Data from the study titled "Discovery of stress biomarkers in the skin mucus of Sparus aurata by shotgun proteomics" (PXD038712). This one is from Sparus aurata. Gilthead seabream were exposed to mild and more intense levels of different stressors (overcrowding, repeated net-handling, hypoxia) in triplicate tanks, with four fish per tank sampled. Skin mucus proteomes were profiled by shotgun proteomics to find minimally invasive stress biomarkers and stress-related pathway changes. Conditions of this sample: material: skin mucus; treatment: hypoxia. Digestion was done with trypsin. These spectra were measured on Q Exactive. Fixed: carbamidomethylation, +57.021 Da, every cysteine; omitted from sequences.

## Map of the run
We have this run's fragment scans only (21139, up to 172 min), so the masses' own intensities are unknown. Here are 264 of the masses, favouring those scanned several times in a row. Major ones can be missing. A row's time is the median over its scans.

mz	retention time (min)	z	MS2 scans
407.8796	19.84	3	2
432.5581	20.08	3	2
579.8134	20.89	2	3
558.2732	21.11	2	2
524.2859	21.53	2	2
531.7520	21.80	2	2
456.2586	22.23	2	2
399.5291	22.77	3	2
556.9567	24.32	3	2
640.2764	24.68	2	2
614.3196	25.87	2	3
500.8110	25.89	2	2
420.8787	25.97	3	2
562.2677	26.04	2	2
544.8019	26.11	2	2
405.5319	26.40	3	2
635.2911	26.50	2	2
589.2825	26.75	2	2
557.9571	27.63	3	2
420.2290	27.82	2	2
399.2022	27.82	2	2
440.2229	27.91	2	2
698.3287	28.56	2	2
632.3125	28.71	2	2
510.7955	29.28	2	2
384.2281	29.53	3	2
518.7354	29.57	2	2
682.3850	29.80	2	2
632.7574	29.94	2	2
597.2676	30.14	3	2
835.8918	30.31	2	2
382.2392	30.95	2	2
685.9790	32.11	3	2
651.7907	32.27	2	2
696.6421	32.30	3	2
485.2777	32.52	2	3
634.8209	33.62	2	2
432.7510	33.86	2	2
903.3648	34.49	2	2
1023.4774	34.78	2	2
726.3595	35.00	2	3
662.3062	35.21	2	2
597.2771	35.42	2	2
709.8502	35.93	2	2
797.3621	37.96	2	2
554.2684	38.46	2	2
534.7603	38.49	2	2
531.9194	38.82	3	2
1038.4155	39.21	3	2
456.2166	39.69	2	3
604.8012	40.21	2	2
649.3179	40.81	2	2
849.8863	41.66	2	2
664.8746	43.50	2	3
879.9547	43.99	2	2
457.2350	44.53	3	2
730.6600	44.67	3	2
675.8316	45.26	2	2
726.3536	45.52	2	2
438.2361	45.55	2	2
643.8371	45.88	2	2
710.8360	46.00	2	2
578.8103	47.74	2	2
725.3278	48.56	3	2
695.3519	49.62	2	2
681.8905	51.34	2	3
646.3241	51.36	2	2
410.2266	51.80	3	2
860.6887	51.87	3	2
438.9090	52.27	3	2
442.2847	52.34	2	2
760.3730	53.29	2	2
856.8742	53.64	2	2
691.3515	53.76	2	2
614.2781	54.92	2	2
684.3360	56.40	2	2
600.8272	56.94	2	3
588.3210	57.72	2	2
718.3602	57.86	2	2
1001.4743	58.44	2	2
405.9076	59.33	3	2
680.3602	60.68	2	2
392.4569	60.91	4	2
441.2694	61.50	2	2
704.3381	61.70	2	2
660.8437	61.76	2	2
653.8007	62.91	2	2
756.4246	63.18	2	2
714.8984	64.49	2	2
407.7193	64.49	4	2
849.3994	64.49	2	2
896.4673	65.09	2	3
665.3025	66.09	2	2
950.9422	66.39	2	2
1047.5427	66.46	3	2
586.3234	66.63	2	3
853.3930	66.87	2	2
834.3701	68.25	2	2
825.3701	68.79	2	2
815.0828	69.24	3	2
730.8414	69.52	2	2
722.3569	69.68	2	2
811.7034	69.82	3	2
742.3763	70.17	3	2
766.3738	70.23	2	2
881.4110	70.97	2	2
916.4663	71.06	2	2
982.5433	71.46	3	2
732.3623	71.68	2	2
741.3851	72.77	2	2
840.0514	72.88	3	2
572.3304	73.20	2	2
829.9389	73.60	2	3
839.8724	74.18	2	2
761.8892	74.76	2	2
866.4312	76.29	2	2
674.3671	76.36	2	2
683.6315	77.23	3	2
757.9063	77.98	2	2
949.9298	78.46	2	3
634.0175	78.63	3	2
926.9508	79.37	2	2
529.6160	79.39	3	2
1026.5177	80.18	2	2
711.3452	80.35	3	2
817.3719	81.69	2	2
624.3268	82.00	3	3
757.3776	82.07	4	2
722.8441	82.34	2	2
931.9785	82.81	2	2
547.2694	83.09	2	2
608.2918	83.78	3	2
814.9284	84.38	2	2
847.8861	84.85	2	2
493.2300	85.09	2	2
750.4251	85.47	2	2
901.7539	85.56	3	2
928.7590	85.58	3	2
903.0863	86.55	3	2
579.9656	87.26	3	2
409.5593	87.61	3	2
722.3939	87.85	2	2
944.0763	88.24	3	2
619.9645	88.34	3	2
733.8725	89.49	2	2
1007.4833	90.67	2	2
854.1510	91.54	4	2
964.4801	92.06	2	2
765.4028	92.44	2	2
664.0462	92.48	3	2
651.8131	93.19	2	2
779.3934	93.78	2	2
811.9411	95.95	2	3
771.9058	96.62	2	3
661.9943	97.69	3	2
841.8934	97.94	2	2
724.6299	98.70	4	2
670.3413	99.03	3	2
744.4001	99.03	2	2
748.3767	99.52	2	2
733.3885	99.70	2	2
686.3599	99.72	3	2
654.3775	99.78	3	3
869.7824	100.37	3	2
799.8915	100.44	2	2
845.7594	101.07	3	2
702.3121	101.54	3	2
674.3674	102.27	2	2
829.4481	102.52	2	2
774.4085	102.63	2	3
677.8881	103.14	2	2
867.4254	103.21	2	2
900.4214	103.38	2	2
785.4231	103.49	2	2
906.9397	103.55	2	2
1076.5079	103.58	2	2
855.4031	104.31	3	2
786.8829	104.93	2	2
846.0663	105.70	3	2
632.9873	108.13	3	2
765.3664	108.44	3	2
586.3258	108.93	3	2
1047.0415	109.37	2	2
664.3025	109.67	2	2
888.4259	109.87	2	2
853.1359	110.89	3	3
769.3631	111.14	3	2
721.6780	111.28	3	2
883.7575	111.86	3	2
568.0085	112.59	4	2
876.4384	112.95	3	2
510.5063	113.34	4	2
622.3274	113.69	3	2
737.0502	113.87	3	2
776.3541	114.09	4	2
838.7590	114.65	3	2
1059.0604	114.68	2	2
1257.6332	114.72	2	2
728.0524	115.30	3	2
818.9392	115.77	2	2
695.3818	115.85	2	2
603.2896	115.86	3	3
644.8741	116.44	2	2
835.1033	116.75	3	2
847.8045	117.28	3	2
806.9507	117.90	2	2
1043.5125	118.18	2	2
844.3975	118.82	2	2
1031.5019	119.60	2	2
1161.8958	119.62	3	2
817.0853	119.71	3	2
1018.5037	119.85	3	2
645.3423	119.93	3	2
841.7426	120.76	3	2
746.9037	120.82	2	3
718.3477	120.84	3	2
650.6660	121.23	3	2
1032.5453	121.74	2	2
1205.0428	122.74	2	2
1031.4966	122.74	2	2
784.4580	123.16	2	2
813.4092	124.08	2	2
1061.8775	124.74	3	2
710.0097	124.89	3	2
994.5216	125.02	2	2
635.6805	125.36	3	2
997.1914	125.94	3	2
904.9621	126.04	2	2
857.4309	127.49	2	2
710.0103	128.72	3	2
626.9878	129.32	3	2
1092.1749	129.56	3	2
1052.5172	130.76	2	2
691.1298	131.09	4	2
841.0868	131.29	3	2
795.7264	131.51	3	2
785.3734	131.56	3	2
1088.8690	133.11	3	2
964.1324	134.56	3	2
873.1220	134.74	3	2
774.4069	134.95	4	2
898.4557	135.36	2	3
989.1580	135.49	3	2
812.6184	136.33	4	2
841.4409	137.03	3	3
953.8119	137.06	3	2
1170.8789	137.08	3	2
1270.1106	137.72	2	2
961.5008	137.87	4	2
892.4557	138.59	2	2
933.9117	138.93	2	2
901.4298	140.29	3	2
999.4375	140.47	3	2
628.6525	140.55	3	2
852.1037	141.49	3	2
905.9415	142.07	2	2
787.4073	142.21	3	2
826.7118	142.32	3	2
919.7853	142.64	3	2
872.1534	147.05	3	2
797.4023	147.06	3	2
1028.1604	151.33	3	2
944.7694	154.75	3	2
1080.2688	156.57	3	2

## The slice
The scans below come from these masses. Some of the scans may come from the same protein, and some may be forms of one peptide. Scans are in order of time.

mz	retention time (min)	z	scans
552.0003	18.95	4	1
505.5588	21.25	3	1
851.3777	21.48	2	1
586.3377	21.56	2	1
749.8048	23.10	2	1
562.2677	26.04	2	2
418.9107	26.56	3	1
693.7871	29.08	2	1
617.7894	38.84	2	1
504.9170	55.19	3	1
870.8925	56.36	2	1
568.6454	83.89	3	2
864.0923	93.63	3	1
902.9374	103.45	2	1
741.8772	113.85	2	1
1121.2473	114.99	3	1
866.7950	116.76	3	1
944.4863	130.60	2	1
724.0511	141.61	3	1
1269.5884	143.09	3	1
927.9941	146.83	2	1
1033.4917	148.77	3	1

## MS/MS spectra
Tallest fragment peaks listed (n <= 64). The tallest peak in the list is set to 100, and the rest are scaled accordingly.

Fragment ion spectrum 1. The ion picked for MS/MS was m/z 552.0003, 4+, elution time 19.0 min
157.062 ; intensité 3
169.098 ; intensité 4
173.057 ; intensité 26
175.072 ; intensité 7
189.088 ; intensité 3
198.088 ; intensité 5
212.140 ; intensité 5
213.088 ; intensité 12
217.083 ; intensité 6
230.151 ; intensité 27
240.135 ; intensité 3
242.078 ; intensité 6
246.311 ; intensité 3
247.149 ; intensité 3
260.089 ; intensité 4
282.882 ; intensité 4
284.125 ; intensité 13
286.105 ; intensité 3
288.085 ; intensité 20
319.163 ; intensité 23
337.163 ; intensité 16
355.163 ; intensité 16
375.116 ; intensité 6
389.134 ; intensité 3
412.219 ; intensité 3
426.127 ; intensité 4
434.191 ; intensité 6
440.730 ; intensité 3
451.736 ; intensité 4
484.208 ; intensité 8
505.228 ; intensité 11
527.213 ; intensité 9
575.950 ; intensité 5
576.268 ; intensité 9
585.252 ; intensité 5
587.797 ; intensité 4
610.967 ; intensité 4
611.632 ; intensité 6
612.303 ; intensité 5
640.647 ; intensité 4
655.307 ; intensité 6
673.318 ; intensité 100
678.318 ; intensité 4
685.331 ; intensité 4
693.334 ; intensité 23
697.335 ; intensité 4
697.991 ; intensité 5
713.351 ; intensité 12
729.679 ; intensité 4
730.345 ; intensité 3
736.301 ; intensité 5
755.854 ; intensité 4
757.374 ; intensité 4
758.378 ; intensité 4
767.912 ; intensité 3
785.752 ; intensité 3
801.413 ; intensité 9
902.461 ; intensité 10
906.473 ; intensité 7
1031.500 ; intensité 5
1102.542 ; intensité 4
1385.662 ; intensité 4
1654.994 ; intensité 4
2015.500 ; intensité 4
Interpretation: N(deam)GDSSETKPDAAETKPAADGDK (prob. 0.95)
Source protein: A kinase (PRKA) anchor protein 8-like (akap8l, A0A671TD72)
Peak identities:
157.06  SS-18 internal
169.10  PA internal
173.06  b2
175.07  SS internal
189.09  SE-28 internal
212.14  TK-18 internal
213.09  PD internal
217.08  SE internal
230.15  TK internal
240.14  PAA internal
260.09  a3
284.13  PDA internal
288.09  b3
319.16  y3
337.16  y7(2+)
355.16  PDAA internal
375.12  b4
412.22  KPDA internal
434.19  y4
451.74  y9(2+)
484.21  PDAAE internal
505.23  y5
527.21  PAADGD internal
576.27  y6
585.25  PDAAET internal
610.97  y18(3+)
655.31  y7-18
673.32  y7
678.32  y20(3+)
693.33  y14(2+)
801.41  y8
902.46  y9
1031.50  y10
1102.54  y11
1385.66  y14

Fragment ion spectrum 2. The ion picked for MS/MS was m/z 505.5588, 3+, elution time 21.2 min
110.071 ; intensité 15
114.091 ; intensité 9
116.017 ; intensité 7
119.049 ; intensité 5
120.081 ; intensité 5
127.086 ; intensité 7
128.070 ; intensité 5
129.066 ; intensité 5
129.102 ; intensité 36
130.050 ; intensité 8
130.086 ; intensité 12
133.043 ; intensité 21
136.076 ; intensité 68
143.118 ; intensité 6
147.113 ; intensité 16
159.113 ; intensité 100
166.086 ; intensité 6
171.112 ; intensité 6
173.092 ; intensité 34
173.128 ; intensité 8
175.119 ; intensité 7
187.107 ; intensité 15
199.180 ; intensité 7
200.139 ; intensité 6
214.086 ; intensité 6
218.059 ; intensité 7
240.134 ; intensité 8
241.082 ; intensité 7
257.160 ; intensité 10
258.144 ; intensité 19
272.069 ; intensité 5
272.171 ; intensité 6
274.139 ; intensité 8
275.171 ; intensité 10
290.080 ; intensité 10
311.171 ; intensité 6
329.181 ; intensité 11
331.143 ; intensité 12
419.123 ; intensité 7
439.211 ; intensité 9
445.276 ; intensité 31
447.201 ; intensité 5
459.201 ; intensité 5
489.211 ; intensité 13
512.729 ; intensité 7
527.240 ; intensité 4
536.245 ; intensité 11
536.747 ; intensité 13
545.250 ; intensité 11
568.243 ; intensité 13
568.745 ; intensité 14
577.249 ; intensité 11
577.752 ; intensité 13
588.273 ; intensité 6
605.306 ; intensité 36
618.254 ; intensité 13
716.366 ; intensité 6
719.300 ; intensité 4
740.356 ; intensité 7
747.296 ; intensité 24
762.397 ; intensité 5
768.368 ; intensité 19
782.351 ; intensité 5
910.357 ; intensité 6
Interpretation: KAECEEYCGLQK (prob. 0.99)
Source protein: Protein AMBP (LOC115593154, A0A671WGZ9)
Peak identities:
129.10  y1-18
130.09  y1-17
133.04  imm C(cam)
136.08  imm Y
147.11  y1
200.14  b2
257.16  y2-18
258.14  y2-17
275.17  y2
311.17  b3-18
329.18  b3
331.14  CGL internal
419.12  ECE internal
445.28  y4
459.20  CGLQ internal
489.21  b4
588.27  y5-17
605.31  y5
618.25  b5
719.30  a6
747.30  b6
768.37  y6
910.36  b7

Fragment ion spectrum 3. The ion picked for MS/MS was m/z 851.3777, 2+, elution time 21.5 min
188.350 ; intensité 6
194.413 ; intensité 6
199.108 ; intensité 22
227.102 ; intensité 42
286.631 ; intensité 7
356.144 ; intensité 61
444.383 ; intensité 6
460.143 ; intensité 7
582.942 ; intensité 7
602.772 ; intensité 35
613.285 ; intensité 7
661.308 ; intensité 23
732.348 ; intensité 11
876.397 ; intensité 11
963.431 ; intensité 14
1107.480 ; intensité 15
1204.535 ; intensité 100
Interpretation: AAPEEPGSSGSAPTCAGR (prob. 0.90)
Source protein: Zgc:100829 (zgc:100829, A0A671V0J7)
Peak identities:
199.11  PT internal
227.10  PE internal
356.14  PEE internal
602.77  y13(2+)
661.31  y6
732.35  y7
876.40  y9
963.43  y10
1107.48  y12
1204.54  y13

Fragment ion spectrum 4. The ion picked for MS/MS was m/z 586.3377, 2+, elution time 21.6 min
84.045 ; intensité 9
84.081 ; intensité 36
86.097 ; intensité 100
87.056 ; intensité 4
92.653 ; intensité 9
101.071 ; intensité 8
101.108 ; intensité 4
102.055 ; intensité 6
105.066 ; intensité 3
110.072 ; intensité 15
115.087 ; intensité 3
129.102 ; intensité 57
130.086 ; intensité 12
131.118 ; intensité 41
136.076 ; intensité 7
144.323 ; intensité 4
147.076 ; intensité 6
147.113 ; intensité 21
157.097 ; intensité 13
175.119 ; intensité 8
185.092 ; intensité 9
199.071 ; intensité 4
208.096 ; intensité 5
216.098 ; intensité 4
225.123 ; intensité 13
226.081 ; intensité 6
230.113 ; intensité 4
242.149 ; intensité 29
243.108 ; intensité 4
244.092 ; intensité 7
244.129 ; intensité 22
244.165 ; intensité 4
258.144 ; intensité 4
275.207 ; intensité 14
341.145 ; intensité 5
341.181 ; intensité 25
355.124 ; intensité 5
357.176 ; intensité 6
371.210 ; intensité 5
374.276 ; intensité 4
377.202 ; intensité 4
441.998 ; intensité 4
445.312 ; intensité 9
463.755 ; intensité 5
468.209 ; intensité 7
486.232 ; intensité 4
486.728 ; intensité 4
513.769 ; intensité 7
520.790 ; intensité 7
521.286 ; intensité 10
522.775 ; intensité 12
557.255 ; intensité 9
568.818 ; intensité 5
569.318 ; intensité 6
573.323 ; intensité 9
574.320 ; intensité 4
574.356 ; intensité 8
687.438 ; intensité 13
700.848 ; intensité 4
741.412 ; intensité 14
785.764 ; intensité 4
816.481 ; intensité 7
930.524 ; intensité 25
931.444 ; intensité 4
Interpretation: IQDLQEKLGK (prob. 0.85); else IQDQLEKLGK (prob. 0.10)
These differ by one swap of neighbours.
Source protein: Citron rho-interacting serine/threonine kinase (CIT, A0A671UT82)
Peak identities (top candidate):
84.05  imm E-18
84.08  imm K-17
86.10  imm L/I
101.07  imm Q
101.11  imm K
102.06  imm E
129.10  y1-18
130.09  y1-17
147.11  y1
225.12  b2-17
242.15  b2
357.18  b3
445.31  y4
520.79  y9-18(2+)
521.29  y9-17(2+)
574.36  y5
930.52  y8

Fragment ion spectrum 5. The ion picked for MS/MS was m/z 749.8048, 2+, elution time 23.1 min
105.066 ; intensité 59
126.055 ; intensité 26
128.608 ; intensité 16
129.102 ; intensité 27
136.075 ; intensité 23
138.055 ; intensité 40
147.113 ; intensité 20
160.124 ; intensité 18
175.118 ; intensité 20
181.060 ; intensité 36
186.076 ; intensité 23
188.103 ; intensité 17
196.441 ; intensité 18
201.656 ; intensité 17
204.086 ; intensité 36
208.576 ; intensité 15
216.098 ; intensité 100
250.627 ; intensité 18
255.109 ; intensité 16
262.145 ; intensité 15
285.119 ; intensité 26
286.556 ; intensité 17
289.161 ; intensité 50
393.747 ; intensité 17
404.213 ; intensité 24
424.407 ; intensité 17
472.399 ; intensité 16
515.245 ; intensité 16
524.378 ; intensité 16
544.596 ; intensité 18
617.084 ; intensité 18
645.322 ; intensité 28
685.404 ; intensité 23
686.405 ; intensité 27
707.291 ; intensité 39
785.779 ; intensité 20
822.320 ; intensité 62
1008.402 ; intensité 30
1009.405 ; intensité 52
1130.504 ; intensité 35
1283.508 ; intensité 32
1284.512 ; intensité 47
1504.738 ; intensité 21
Interpretation: SQSSTWDSSEDNR (prob. 0.99)
Source protein: Echinoderm microtubule-associated protein-like 4 (LOC115597163, A0A671XS99)
Peak identities:
175.12  y1
188.10  a2
216.10  b2
285.12  b3-18
289.16  y2
707.29  y6
822.32  y7
1008.40  y8
1283.51  y11
1284.51  y11+i

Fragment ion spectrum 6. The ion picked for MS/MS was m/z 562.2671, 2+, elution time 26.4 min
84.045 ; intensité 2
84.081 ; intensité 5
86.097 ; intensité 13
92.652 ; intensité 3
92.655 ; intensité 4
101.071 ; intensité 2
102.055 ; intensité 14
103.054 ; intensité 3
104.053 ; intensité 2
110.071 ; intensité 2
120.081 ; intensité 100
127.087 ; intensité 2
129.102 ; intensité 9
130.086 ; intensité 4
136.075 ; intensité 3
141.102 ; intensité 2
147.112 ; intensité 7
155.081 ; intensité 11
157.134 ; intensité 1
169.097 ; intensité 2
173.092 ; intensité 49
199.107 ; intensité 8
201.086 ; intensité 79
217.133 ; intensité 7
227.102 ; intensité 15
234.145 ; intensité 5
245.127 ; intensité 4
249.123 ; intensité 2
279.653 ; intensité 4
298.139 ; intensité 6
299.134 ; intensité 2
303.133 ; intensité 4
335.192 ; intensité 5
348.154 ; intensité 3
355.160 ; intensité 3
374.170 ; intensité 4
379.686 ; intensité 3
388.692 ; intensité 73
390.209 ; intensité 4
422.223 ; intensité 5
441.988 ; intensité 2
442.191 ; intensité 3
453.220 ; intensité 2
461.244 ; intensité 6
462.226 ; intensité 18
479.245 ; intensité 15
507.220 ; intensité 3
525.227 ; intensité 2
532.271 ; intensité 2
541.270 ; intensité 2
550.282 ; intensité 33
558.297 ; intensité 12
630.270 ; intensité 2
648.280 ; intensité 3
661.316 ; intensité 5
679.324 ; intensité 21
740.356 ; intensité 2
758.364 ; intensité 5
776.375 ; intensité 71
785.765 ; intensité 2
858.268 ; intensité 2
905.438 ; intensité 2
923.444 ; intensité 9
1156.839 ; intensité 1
Interpretation: AEFPEAGSTSK (prob. 0.99)
Source protein: Protein S100-G-like (LOC115566665, A0A671W8K6)
Peak identities:
84.05  imm E-18
84.08  imm K-17
102.06  imm E
120.08  imm F
129.10  y1-18
130.09  y1-17
147.11  y1
173.09  a2
199.11  PE-28 internal
201.09  b2
217.13  FP-28 internal
227.10  PE internal
234.15  y2
245.13  FP internal
298.14  PEA internal
335.19  y3
348.15  b3
355.16  PEAG internal
374.17  EFP internal
379.69  y8-18(2+)
388.69  y8(2+)
422.22  y4
442.19  PEAGS internal
453.22  y9-18(2+)
462.23  y9(2+)
479.25  y5
532.27  y6-18
550.28  y6
661.32  y7-18
679.32  y7
758.36  y8-18
776.38  y8
905.44  y9-18
923.44  y9

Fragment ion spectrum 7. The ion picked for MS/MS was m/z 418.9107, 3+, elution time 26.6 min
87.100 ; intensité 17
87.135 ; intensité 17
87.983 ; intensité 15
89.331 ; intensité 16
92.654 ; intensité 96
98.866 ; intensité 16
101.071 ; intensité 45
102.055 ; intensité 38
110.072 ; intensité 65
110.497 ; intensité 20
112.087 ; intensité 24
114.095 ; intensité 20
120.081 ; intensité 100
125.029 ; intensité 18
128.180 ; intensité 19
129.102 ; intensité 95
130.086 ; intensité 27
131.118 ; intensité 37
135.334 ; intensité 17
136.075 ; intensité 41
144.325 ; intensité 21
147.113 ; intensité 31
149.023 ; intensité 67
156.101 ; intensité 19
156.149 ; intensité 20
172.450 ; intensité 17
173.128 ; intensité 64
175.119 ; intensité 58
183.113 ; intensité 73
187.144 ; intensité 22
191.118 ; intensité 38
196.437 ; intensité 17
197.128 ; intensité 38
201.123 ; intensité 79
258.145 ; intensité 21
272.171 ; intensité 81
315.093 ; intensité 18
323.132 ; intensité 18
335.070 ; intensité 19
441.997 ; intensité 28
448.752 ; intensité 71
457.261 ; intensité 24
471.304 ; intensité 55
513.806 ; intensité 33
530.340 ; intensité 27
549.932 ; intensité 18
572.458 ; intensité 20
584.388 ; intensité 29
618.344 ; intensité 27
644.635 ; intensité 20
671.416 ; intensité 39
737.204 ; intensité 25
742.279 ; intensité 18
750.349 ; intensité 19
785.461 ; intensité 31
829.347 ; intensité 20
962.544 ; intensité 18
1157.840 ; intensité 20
Interpretation: EVLQNSLAKPR (prob. 0.99)
Source protein: Ribosomal protein (RPL10A, A0A671YH18)
Peak identities:
101.07  imm Q
102.06  a1
112.09  imm R-17
175.12  y1
201.12  a2
272.17  y2
448.75  y8-17(2+)
457.26  y8(2+)
471.30  y4
513.81  y9(2+)
584.39  y5
671.42  y6
785.46  y7

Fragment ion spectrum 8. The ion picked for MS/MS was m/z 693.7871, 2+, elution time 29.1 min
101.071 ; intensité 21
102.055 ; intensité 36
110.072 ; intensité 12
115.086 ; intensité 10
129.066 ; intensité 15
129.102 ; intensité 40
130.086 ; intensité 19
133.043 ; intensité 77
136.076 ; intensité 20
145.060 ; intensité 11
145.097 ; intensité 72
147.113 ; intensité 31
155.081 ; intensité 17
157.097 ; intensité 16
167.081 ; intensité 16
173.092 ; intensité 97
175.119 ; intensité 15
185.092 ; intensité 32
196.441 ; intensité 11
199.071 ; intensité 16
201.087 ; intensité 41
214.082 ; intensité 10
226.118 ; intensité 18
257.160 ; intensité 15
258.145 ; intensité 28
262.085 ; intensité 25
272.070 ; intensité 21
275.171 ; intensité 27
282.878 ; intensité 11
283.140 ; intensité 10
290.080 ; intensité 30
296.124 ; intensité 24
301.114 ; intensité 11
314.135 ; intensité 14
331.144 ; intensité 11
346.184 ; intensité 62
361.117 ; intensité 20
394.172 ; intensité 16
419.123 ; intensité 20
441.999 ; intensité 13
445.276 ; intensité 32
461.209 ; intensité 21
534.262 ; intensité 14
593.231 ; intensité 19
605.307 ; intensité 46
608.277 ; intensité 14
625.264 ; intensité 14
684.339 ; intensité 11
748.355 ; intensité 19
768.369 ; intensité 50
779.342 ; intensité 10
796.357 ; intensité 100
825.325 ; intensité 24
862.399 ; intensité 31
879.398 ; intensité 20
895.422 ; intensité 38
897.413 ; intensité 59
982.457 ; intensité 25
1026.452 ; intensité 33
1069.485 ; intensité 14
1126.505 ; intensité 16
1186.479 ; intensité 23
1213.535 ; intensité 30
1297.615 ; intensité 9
Against scan 2, this peptide measures about 128.09 Da lighter. Recurring here: that scan's y1, y2, y4, y5 and y6. Shifted by that mass: that scan's b3 to 201.09 (b2 here), b4 to 361.12 (b3 here).
Interpretation: AECEEYCGLQK (prob. 0.99)
Source protein: Protein AMBP (LOC115593154, A0A671WGZ9)
Peak identities:
101.07  imm Q
102.06  imm E
129.10  y1-18
130.09  y1-17
133.04  imm C(cam)
136.08  imm Y
147.11  y1
173.09  a2
201.09  b2
257.16  y2-18
258.15  y2-17
275.17  y2
331.14  CGL internal
361.12  b3
419.12  ECE internal
445.28  y4
605.31  y5
768.37  y6
879.40  y7-18
897.41  y7
1026.45  y8
1186.48  y9
Likely also present: TASGSSVTSFDGNR, 2+, precursor 693.32. Ions: y1 175.12, y3 346.18, y4 461.21, y5 608.28, y7 796.36, y8 895.42, y9 982.46, y10 1069.49, y11 1126.51, y12 1213.54

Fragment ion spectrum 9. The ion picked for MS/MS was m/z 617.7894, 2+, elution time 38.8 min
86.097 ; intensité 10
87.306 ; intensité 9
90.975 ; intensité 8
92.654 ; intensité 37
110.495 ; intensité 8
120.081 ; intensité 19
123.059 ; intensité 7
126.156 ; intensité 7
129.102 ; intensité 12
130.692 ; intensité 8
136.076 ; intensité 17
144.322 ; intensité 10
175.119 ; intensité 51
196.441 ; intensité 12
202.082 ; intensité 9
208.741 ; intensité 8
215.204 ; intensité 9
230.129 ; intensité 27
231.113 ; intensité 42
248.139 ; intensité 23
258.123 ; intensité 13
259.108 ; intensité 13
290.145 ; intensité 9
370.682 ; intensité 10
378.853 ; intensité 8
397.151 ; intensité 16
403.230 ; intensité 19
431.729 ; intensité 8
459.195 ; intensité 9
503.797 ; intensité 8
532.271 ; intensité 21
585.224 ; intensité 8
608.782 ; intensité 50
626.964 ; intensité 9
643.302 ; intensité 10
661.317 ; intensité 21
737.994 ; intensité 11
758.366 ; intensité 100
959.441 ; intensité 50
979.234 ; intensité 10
Interpretation: QFSNPEEIDR (prob. 0.99)
Source protein: Pdgfa associated protein 1a (pdap1a, A0A671ULR3)
Peak identities:
86.10  imm L/I
120.08  imm F
175.12  y1
202.08  SN internal
248.14  a2
258.12  b2-18
259.11  b2-17
290.15  y2
370.68  y6-18(2+)
403.23  y3
459.20  b4-18
532.27  y4
608.78  precursor-18(2+)
643.30  y5-18
661.32  y5
758.37  y6
959.44  y8

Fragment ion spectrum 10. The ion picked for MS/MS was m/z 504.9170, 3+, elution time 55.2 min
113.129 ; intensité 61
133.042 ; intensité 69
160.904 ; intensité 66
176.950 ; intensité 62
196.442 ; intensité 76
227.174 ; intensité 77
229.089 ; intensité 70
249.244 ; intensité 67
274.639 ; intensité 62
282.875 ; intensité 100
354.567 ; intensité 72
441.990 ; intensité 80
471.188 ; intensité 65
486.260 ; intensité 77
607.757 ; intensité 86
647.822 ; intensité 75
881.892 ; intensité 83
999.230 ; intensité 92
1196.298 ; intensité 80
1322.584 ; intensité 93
Interpretation: unknown

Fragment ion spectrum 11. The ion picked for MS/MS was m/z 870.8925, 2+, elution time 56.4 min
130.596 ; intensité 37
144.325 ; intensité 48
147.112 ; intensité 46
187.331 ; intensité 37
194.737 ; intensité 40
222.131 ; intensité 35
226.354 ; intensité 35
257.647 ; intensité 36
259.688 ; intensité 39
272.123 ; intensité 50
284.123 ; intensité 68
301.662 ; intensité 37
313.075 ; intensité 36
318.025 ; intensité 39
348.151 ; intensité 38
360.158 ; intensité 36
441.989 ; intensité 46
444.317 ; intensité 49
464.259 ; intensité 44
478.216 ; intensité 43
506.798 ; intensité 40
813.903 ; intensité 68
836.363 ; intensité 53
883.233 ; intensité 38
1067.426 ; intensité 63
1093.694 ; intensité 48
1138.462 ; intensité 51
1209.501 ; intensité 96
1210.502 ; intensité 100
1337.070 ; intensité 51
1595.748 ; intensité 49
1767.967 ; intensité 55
Interpretation: AAEFLAACASGDTEEAK (prob. 0.90)
Source protein: Protein phosphatase 1 regulatory subunit (ppp1r12c, A0A671TMA3)
Peak identities:
147.11  y1
272.12  b3
348.15  AEF internal
836.36  y8
1067.43  y10
1138.46  y11
1209.50  y12
1210.50  y12+i

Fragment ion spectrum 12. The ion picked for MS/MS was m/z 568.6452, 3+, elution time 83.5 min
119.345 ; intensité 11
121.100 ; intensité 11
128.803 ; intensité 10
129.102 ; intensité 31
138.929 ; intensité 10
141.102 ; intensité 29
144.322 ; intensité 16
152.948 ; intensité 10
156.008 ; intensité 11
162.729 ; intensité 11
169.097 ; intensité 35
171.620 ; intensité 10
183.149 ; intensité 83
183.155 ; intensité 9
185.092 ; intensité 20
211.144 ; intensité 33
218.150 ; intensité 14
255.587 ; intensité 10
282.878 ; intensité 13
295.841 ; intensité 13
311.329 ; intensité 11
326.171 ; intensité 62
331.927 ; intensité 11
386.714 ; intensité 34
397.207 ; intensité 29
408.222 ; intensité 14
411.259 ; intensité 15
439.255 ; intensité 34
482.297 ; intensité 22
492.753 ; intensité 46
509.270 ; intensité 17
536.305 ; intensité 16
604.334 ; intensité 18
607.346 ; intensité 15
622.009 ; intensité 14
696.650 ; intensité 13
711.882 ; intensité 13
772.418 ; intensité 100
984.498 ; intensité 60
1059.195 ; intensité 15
Interpretation: APLDIPIPDPAKEEAK (prob. 0.99)
Source protein: Proteasome activator complex subunit 1 (PSME1, A0A671VJZ2)
Peak identities:
129.10  y1-18
141.10  a2
169.10  b2
183.15  PL-28 internal
211.14  PL internal
218.15  y2
326.17  PLD internal
386.71  y7(2+)
397.21  b4
439.26  PLDI internal
492.75  y9(2+)
509.27  PDPAK internal
536.31  PLDIP internal
604.33  y5
607.35  b6
711.88  y13(2+)
772.42  y7
984.50  y9

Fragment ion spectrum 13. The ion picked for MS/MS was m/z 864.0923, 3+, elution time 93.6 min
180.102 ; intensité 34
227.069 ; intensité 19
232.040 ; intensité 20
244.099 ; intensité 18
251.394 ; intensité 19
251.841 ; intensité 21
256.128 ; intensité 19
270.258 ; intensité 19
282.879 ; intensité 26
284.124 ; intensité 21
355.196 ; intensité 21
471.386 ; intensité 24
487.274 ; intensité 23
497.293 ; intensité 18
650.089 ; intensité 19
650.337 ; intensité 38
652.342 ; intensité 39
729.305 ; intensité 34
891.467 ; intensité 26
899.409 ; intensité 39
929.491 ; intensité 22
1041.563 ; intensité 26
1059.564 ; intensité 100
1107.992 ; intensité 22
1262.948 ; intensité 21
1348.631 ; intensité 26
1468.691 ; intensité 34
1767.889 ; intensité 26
Interpretation: GPEVSQSPSLFLCEPAGALPSHGPR (prob. 0.60)
Source protein: Exosome complex component MTR3 (EXOSC6, A0A671VBC3), if the peptide is right
Peak identities:
256.13  a3
284.12  b3
650.34  y6
891.47  y9
1041.56  y11-18
1059.56  y11
1348.63  y13

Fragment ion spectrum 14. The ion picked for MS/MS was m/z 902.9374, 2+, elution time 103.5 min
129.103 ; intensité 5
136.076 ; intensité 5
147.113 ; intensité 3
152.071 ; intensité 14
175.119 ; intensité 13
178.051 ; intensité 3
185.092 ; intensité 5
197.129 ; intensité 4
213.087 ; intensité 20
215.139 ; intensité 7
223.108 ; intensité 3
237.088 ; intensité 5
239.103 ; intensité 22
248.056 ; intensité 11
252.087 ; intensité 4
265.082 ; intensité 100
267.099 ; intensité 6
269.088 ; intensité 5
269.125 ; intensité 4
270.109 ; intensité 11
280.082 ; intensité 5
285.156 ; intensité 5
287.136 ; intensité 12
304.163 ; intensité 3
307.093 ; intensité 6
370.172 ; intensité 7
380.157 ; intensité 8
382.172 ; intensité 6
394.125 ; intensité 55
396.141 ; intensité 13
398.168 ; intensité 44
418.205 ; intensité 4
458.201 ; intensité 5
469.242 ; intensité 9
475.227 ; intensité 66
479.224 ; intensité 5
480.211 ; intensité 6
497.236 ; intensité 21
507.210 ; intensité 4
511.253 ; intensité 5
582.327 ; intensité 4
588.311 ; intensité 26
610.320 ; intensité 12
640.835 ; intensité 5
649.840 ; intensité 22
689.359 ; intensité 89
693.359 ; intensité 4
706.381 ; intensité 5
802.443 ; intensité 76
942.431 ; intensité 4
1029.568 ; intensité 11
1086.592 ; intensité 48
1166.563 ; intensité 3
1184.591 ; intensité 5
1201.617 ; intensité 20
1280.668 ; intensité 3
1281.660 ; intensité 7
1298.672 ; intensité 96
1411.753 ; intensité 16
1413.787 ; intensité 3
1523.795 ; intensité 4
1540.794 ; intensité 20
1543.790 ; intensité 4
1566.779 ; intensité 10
Interpretation: not identified

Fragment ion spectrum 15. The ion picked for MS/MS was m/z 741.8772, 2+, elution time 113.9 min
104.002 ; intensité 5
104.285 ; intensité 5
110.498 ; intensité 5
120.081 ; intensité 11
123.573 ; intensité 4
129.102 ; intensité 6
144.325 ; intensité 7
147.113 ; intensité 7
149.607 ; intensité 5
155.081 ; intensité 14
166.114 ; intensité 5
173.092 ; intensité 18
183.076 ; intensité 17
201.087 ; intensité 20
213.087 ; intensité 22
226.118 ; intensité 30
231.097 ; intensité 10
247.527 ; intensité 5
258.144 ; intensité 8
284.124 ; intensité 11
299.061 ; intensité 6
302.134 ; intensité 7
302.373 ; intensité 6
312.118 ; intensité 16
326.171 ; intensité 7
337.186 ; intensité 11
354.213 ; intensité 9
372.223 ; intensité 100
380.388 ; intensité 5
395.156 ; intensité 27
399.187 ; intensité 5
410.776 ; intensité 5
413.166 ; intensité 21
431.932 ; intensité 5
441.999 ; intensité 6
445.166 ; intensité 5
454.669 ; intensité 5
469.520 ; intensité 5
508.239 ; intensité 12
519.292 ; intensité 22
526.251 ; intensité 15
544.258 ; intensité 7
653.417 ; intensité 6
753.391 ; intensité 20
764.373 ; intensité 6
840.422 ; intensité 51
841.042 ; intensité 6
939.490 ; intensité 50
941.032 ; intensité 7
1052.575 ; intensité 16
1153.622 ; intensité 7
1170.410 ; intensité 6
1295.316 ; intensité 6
Interpretation: EAETLVSSFFPQK (prob. 0.99)
Source protein: Proteasome activator complex subunit 1 (PSME1, A0A671VJZ2)
Peak identities:
120.08  imm F
129.10  y1-18
147.11  y1
173.09  a2
183.08  b2-18
201.09  b2
213.09  ET-18 internal
226.12  PQ internal
231.10  ET internal
258.14  y2-17
302.13  a3
312.12  b3-18
354.21  y3-18
372.22  y3
413.17  b4-18
519.29  y4
526.25  b5-18
544.26  b5
753.39  y6
840.42  y7
939.49  y8
1052.58  y9
1153.62  y10

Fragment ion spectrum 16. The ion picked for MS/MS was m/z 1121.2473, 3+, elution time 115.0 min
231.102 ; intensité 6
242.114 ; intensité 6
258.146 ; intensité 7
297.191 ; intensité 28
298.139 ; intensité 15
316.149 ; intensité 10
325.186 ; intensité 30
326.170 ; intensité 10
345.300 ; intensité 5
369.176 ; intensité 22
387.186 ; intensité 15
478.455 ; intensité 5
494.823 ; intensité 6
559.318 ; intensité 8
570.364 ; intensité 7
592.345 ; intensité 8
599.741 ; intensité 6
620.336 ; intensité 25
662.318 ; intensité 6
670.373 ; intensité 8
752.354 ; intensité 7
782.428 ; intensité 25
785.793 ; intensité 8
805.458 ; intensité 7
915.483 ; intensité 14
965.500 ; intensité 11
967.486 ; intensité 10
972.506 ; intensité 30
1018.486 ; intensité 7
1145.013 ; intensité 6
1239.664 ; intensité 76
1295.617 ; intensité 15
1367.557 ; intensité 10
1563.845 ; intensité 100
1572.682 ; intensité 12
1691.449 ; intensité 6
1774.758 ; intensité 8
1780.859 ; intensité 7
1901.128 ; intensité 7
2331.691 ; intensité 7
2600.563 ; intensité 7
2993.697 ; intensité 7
Interpretation: DLSAPGSAAGPAGTVTSTASVPGGLPGLGPTSAGNIQK (prob. 0.60)
Source protein: Probable ATP-dependent RNA helicase DDX46 (DDX46, A0A671Y5G7), if the peptide is right
Peak identities:
242.11  PGS internal
258.15  y2-17
298.14  b3-18
316.15  b3
325.19  PGGL internal
369.18  b4-18
387.19  b4
559.32  y5
620.34  y13(2+)
752.35  b9-18
782.43  y17(2+)
915.48  y9
972.51  y10
1239.66  y13
1563.85  y17
1780.86  b21-18

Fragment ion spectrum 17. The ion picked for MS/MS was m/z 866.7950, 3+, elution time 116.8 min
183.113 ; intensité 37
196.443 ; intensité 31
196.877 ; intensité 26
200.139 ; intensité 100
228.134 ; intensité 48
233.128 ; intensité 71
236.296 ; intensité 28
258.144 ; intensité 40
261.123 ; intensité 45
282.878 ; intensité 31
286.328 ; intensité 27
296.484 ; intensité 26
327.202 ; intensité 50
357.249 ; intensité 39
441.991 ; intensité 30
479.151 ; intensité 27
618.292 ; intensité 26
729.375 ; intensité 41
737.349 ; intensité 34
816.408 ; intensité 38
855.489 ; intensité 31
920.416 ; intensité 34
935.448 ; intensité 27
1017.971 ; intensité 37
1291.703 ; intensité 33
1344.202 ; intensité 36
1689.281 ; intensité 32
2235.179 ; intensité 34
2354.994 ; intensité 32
Interpretation: NLVQNNCLTRPIVFLSPDIEQK (prob. 0.60)
Source protein: SWI/SNF related, matrix associated, actin dependent regulator of chromatin subfamily c member 2 (smarcc1a, A0A671UVZ3), if the peptide is right
Peak identities:
200.14  a2
228.13  b2
258.14  y2-17
327.20  b3
729.38  y6
816.41  y7

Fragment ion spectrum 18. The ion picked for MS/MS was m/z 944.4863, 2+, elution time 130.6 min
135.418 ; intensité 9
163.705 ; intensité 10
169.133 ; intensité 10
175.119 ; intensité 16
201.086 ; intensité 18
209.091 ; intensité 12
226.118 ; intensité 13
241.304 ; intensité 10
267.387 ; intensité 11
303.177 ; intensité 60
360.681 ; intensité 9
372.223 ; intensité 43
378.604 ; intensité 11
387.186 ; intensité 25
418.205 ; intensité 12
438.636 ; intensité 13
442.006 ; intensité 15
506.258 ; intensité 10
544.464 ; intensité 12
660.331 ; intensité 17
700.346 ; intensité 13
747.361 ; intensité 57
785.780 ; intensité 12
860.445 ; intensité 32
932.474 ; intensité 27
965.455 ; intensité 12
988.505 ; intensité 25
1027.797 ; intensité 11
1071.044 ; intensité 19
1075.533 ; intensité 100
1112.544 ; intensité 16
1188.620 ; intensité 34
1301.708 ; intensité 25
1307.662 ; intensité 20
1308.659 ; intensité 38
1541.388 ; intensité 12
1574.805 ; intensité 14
Interpretation: AELGTDLLSQLSLEDQR (prob. 0.99)
Source protein: Structural maintenance of chromosomes protein (SMC3, A0A671VZ42)
Peak identities:
175.12  y1
201.09  b2
303.18  y2
387.19  LGTD internal
418.21  y3
660.33  y5
700.35  b7
747.36  y6
860.45  y7
988.51  y8
1075.53  y9
1188.62  y10
1301.71  y11
1574.81  y14

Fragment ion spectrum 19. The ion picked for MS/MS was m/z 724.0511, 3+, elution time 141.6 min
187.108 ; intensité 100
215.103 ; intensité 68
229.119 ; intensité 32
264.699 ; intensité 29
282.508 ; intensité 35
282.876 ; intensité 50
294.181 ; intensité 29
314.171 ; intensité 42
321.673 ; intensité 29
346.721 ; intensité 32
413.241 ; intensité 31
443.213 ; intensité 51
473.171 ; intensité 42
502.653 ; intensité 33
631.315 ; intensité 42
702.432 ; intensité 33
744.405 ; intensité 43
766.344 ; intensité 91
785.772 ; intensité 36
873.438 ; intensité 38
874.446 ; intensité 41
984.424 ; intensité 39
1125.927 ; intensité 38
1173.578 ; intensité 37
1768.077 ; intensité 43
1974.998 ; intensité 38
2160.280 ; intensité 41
Interpretation: DVVELLLSQSNVELNQQNK (prob. 0.90)
Source protein: Osteoclast-stimulating factor 1 (OSTF1, A0A671UW34)
Peak identities:
187.11  a2
215.10  b2
314.17  b3
443.21  b4
631.32  y5
744.41  y6
873.44  y7
874.45  y7+i
1173.58  y10

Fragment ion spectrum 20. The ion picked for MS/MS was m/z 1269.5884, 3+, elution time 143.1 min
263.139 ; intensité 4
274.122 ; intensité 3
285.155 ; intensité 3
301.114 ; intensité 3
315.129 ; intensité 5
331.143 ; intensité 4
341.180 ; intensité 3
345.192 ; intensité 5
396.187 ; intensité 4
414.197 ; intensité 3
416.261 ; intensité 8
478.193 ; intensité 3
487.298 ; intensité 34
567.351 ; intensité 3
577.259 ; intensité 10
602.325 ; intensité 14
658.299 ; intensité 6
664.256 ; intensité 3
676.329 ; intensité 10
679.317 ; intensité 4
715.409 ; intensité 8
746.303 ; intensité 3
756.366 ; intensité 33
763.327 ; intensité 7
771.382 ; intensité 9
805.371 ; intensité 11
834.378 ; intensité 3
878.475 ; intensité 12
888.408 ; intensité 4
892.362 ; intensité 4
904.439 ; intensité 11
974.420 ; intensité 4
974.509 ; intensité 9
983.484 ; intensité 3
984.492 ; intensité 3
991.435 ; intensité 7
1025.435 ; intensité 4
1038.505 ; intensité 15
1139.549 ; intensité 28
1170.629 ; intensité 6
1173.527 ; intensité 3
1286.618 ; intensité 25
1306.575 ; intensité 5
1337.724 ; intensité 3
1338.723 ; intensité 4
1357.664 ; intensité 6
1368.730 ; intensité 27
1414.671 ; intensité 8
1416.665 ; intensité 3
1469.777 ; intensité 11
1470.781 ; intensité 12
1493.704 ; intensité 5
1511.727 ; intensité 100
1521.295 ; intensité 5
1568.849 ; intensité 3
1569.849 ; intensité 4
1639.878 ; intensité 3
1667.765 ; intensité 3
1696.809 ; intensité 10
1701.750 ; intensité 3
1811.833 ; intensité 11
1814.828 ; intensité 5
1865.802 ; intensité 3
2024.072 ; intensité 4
Interpretation: VYEGQVEVTGDEFNVESIDGQPGAFTCYLDAGLAR (prob. 0.99)
Source protein: Large ribosomal subunit protein uL18 (RPL5, A0A671V307)
Peak identities:
263.14  b2
285.16  GQV internal
301.11  DGQ internal
315.13  EGQ internal
414.20  EGQV internal
416.26  y4
478.19  YEGQ internal
487.30  y5
577.26  b5
602.33  y6
676.33  b6
715.41  y7
756.37  y14(2+)
805.37  b7
878.48  y8
904.44  b8
1038.51  y9
1139.55  y10
1286.62  y11
1306.58  b12
1357.66  y12
1414.67  y13
1511.73  y14
1696.81  y16
1811.83  y17
1865.80  b17-17

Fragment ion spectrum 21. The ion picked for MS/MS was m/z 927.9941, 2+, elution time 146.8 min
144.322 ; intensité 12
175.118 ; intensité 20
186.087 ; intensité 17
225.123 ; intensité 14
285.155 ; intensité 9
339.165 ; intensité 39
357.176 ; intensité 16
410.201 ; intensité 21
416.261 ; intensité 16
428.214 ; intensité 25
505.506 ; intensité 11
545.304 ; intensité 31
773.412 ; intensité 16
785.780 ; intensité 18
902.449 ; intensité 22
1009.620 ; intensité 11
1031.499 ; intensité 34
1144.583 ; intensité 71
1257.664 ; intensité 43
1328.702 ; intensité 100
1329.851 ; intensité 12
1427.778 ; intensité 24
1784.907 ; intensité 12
Interpretation: ELNAVALLEELDEAAVR (prob. 0.99)
Source protein: E1 ubiquitin-activating enzyme (uba7, A0A671XK77)
Peak identities:
175.12  y1
186.09  NA internal
225.12  b2-18
285.16  NAV internal
339.17  b3-18
357.18  b3
410.20  b4-18
416.26  y4
428.21  b4
545.30  y5
773.41  y7
902.45  y8
1031.50  y9
1144.58  y10
1257.66  y11
1328.70  y12
1427.78  y13

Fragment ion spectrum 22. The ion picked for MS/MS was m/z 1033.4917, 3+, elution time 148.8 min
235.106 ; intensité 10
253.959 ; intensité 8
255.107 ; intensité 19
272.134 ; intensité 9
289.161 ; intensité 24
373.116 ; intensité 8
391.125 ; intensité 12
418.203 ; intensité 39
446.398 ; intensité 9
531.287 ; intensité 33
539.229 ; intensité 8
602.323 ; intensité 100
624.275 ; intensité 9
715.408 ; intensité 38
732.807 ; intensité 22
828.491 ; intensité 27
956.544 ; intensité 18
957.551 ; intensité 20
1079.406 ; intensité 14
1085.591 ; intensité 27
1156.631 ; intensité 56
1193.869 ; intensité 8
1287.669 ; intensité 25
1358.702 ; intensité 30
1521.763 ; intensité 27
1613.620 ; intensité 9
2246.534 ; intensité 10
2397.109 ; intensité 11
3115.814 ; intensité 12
Interpretation: MSTSKPNMSDLGQSLYAMAEQLIALENR (prob. 0.90)
Source protein: Complement C1q-like protein 4 (LOC115589657, A0A671VUV6)
Peak identities:
235.11  YA internal
272.13  y2-17
289.16  y2
418.20  y3
531.29  y4
602.32  y5
715.41  y6
828.49  y7
956.54  y8
957.55  y8+i
1085.59  y9
1156.63  y10
1287.67  y11
1358.70  y12
1521.76  y13

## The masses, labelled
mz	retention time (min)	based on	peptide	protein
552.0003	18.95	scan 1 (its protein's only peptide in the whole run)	N(deam)GDSSETKPDAAETKPAADGDK	akap8l (rests on one peptide)
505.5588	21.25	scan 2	KAECEEYCGLQK	Protein AMBP (A0A671WGZ9)
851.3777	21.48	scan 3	AAPEEPGSSGSAPTCAGR	Zgc:100829 (A0A671V0J7)
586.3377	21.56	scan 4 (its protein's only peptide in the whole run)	IQDLQEKLGK	CIT (rests on one peptide)
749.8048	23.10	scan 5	SQSSTWDSSEDNR	Echinoderm microtubule-associated protein-like 4 (A0A671XS99)
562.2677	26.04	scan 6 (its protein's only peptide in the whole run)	AEFPEAGSTSK	Protein S100-G-like (A0A671W8K6) (rests on one peptide)
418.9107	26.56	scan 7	EVLQNSLAKPR	RPL10A
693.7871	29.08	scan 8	AECEEYCGLQK	Protein AMBP (A0A671WGZ9)
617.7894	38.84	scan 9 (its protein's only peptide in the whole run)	QFSNPEEIDR	pdap1a (rests on one peptide)
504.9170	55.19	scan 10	not assigned	-
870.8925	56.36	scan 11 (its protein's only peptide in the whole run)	AAEFLAACASGDTEEAK	ppp1r12c (rests on one peptide)
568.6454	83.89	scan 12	APLDIPIPDPAKEEAK	PSME1
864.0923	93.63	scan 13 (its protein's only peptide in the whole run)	GPEVSQSPSLFLCEPAGALPSHGPR (uncertain)	EXOSC6, if the peptide is right (rests on one peptide)
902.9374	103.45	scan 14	not assigned	-
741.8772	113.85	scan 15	EAETLVSSFFPQK	PSME1
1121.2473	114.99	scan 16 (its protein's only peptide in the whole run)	DLSAPGSAAGPAGTVTSTASVPGGLPGLGPTSAGNIQK (uncertain)	DDX46, if the peptide is right (rests on one peptide)
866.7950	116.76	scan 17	NLVQNNCLTRPIVFLSPDIEQK (uncertain)	smarcc1a, if the peptide is right
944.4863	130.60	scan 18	AELGTDLLSQLSLEDQR	SMC3
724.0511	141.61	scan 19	DVVELLLSQSNVELNQQNK	OSTF1
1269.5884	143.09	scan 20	VYEGQVEVTGDEFNVESIDGQPGAFTCYLDAGLAR	RPL5
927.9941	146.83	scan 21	ELNAVALLEELDEAAVR	uba7
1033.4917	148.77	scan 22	MSTSKPNMSDLGQSLYAMAEQLIALENR	Complement C1q-like protein 4 (A0A671VUV6)

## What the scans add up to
- Scans 2 and 8: 2 peptides of Protein AMBP (LOC115593154, A0A671WGZ9). These scans cover residues 358-369 of its 377 residues.
- Scans 12 and 15: 2 peptides of Proteasome activator complex subunit 1 (PSME1, A0A671VJZ2). These scans cover residues 24-36 and 58-73 of its 250 residues.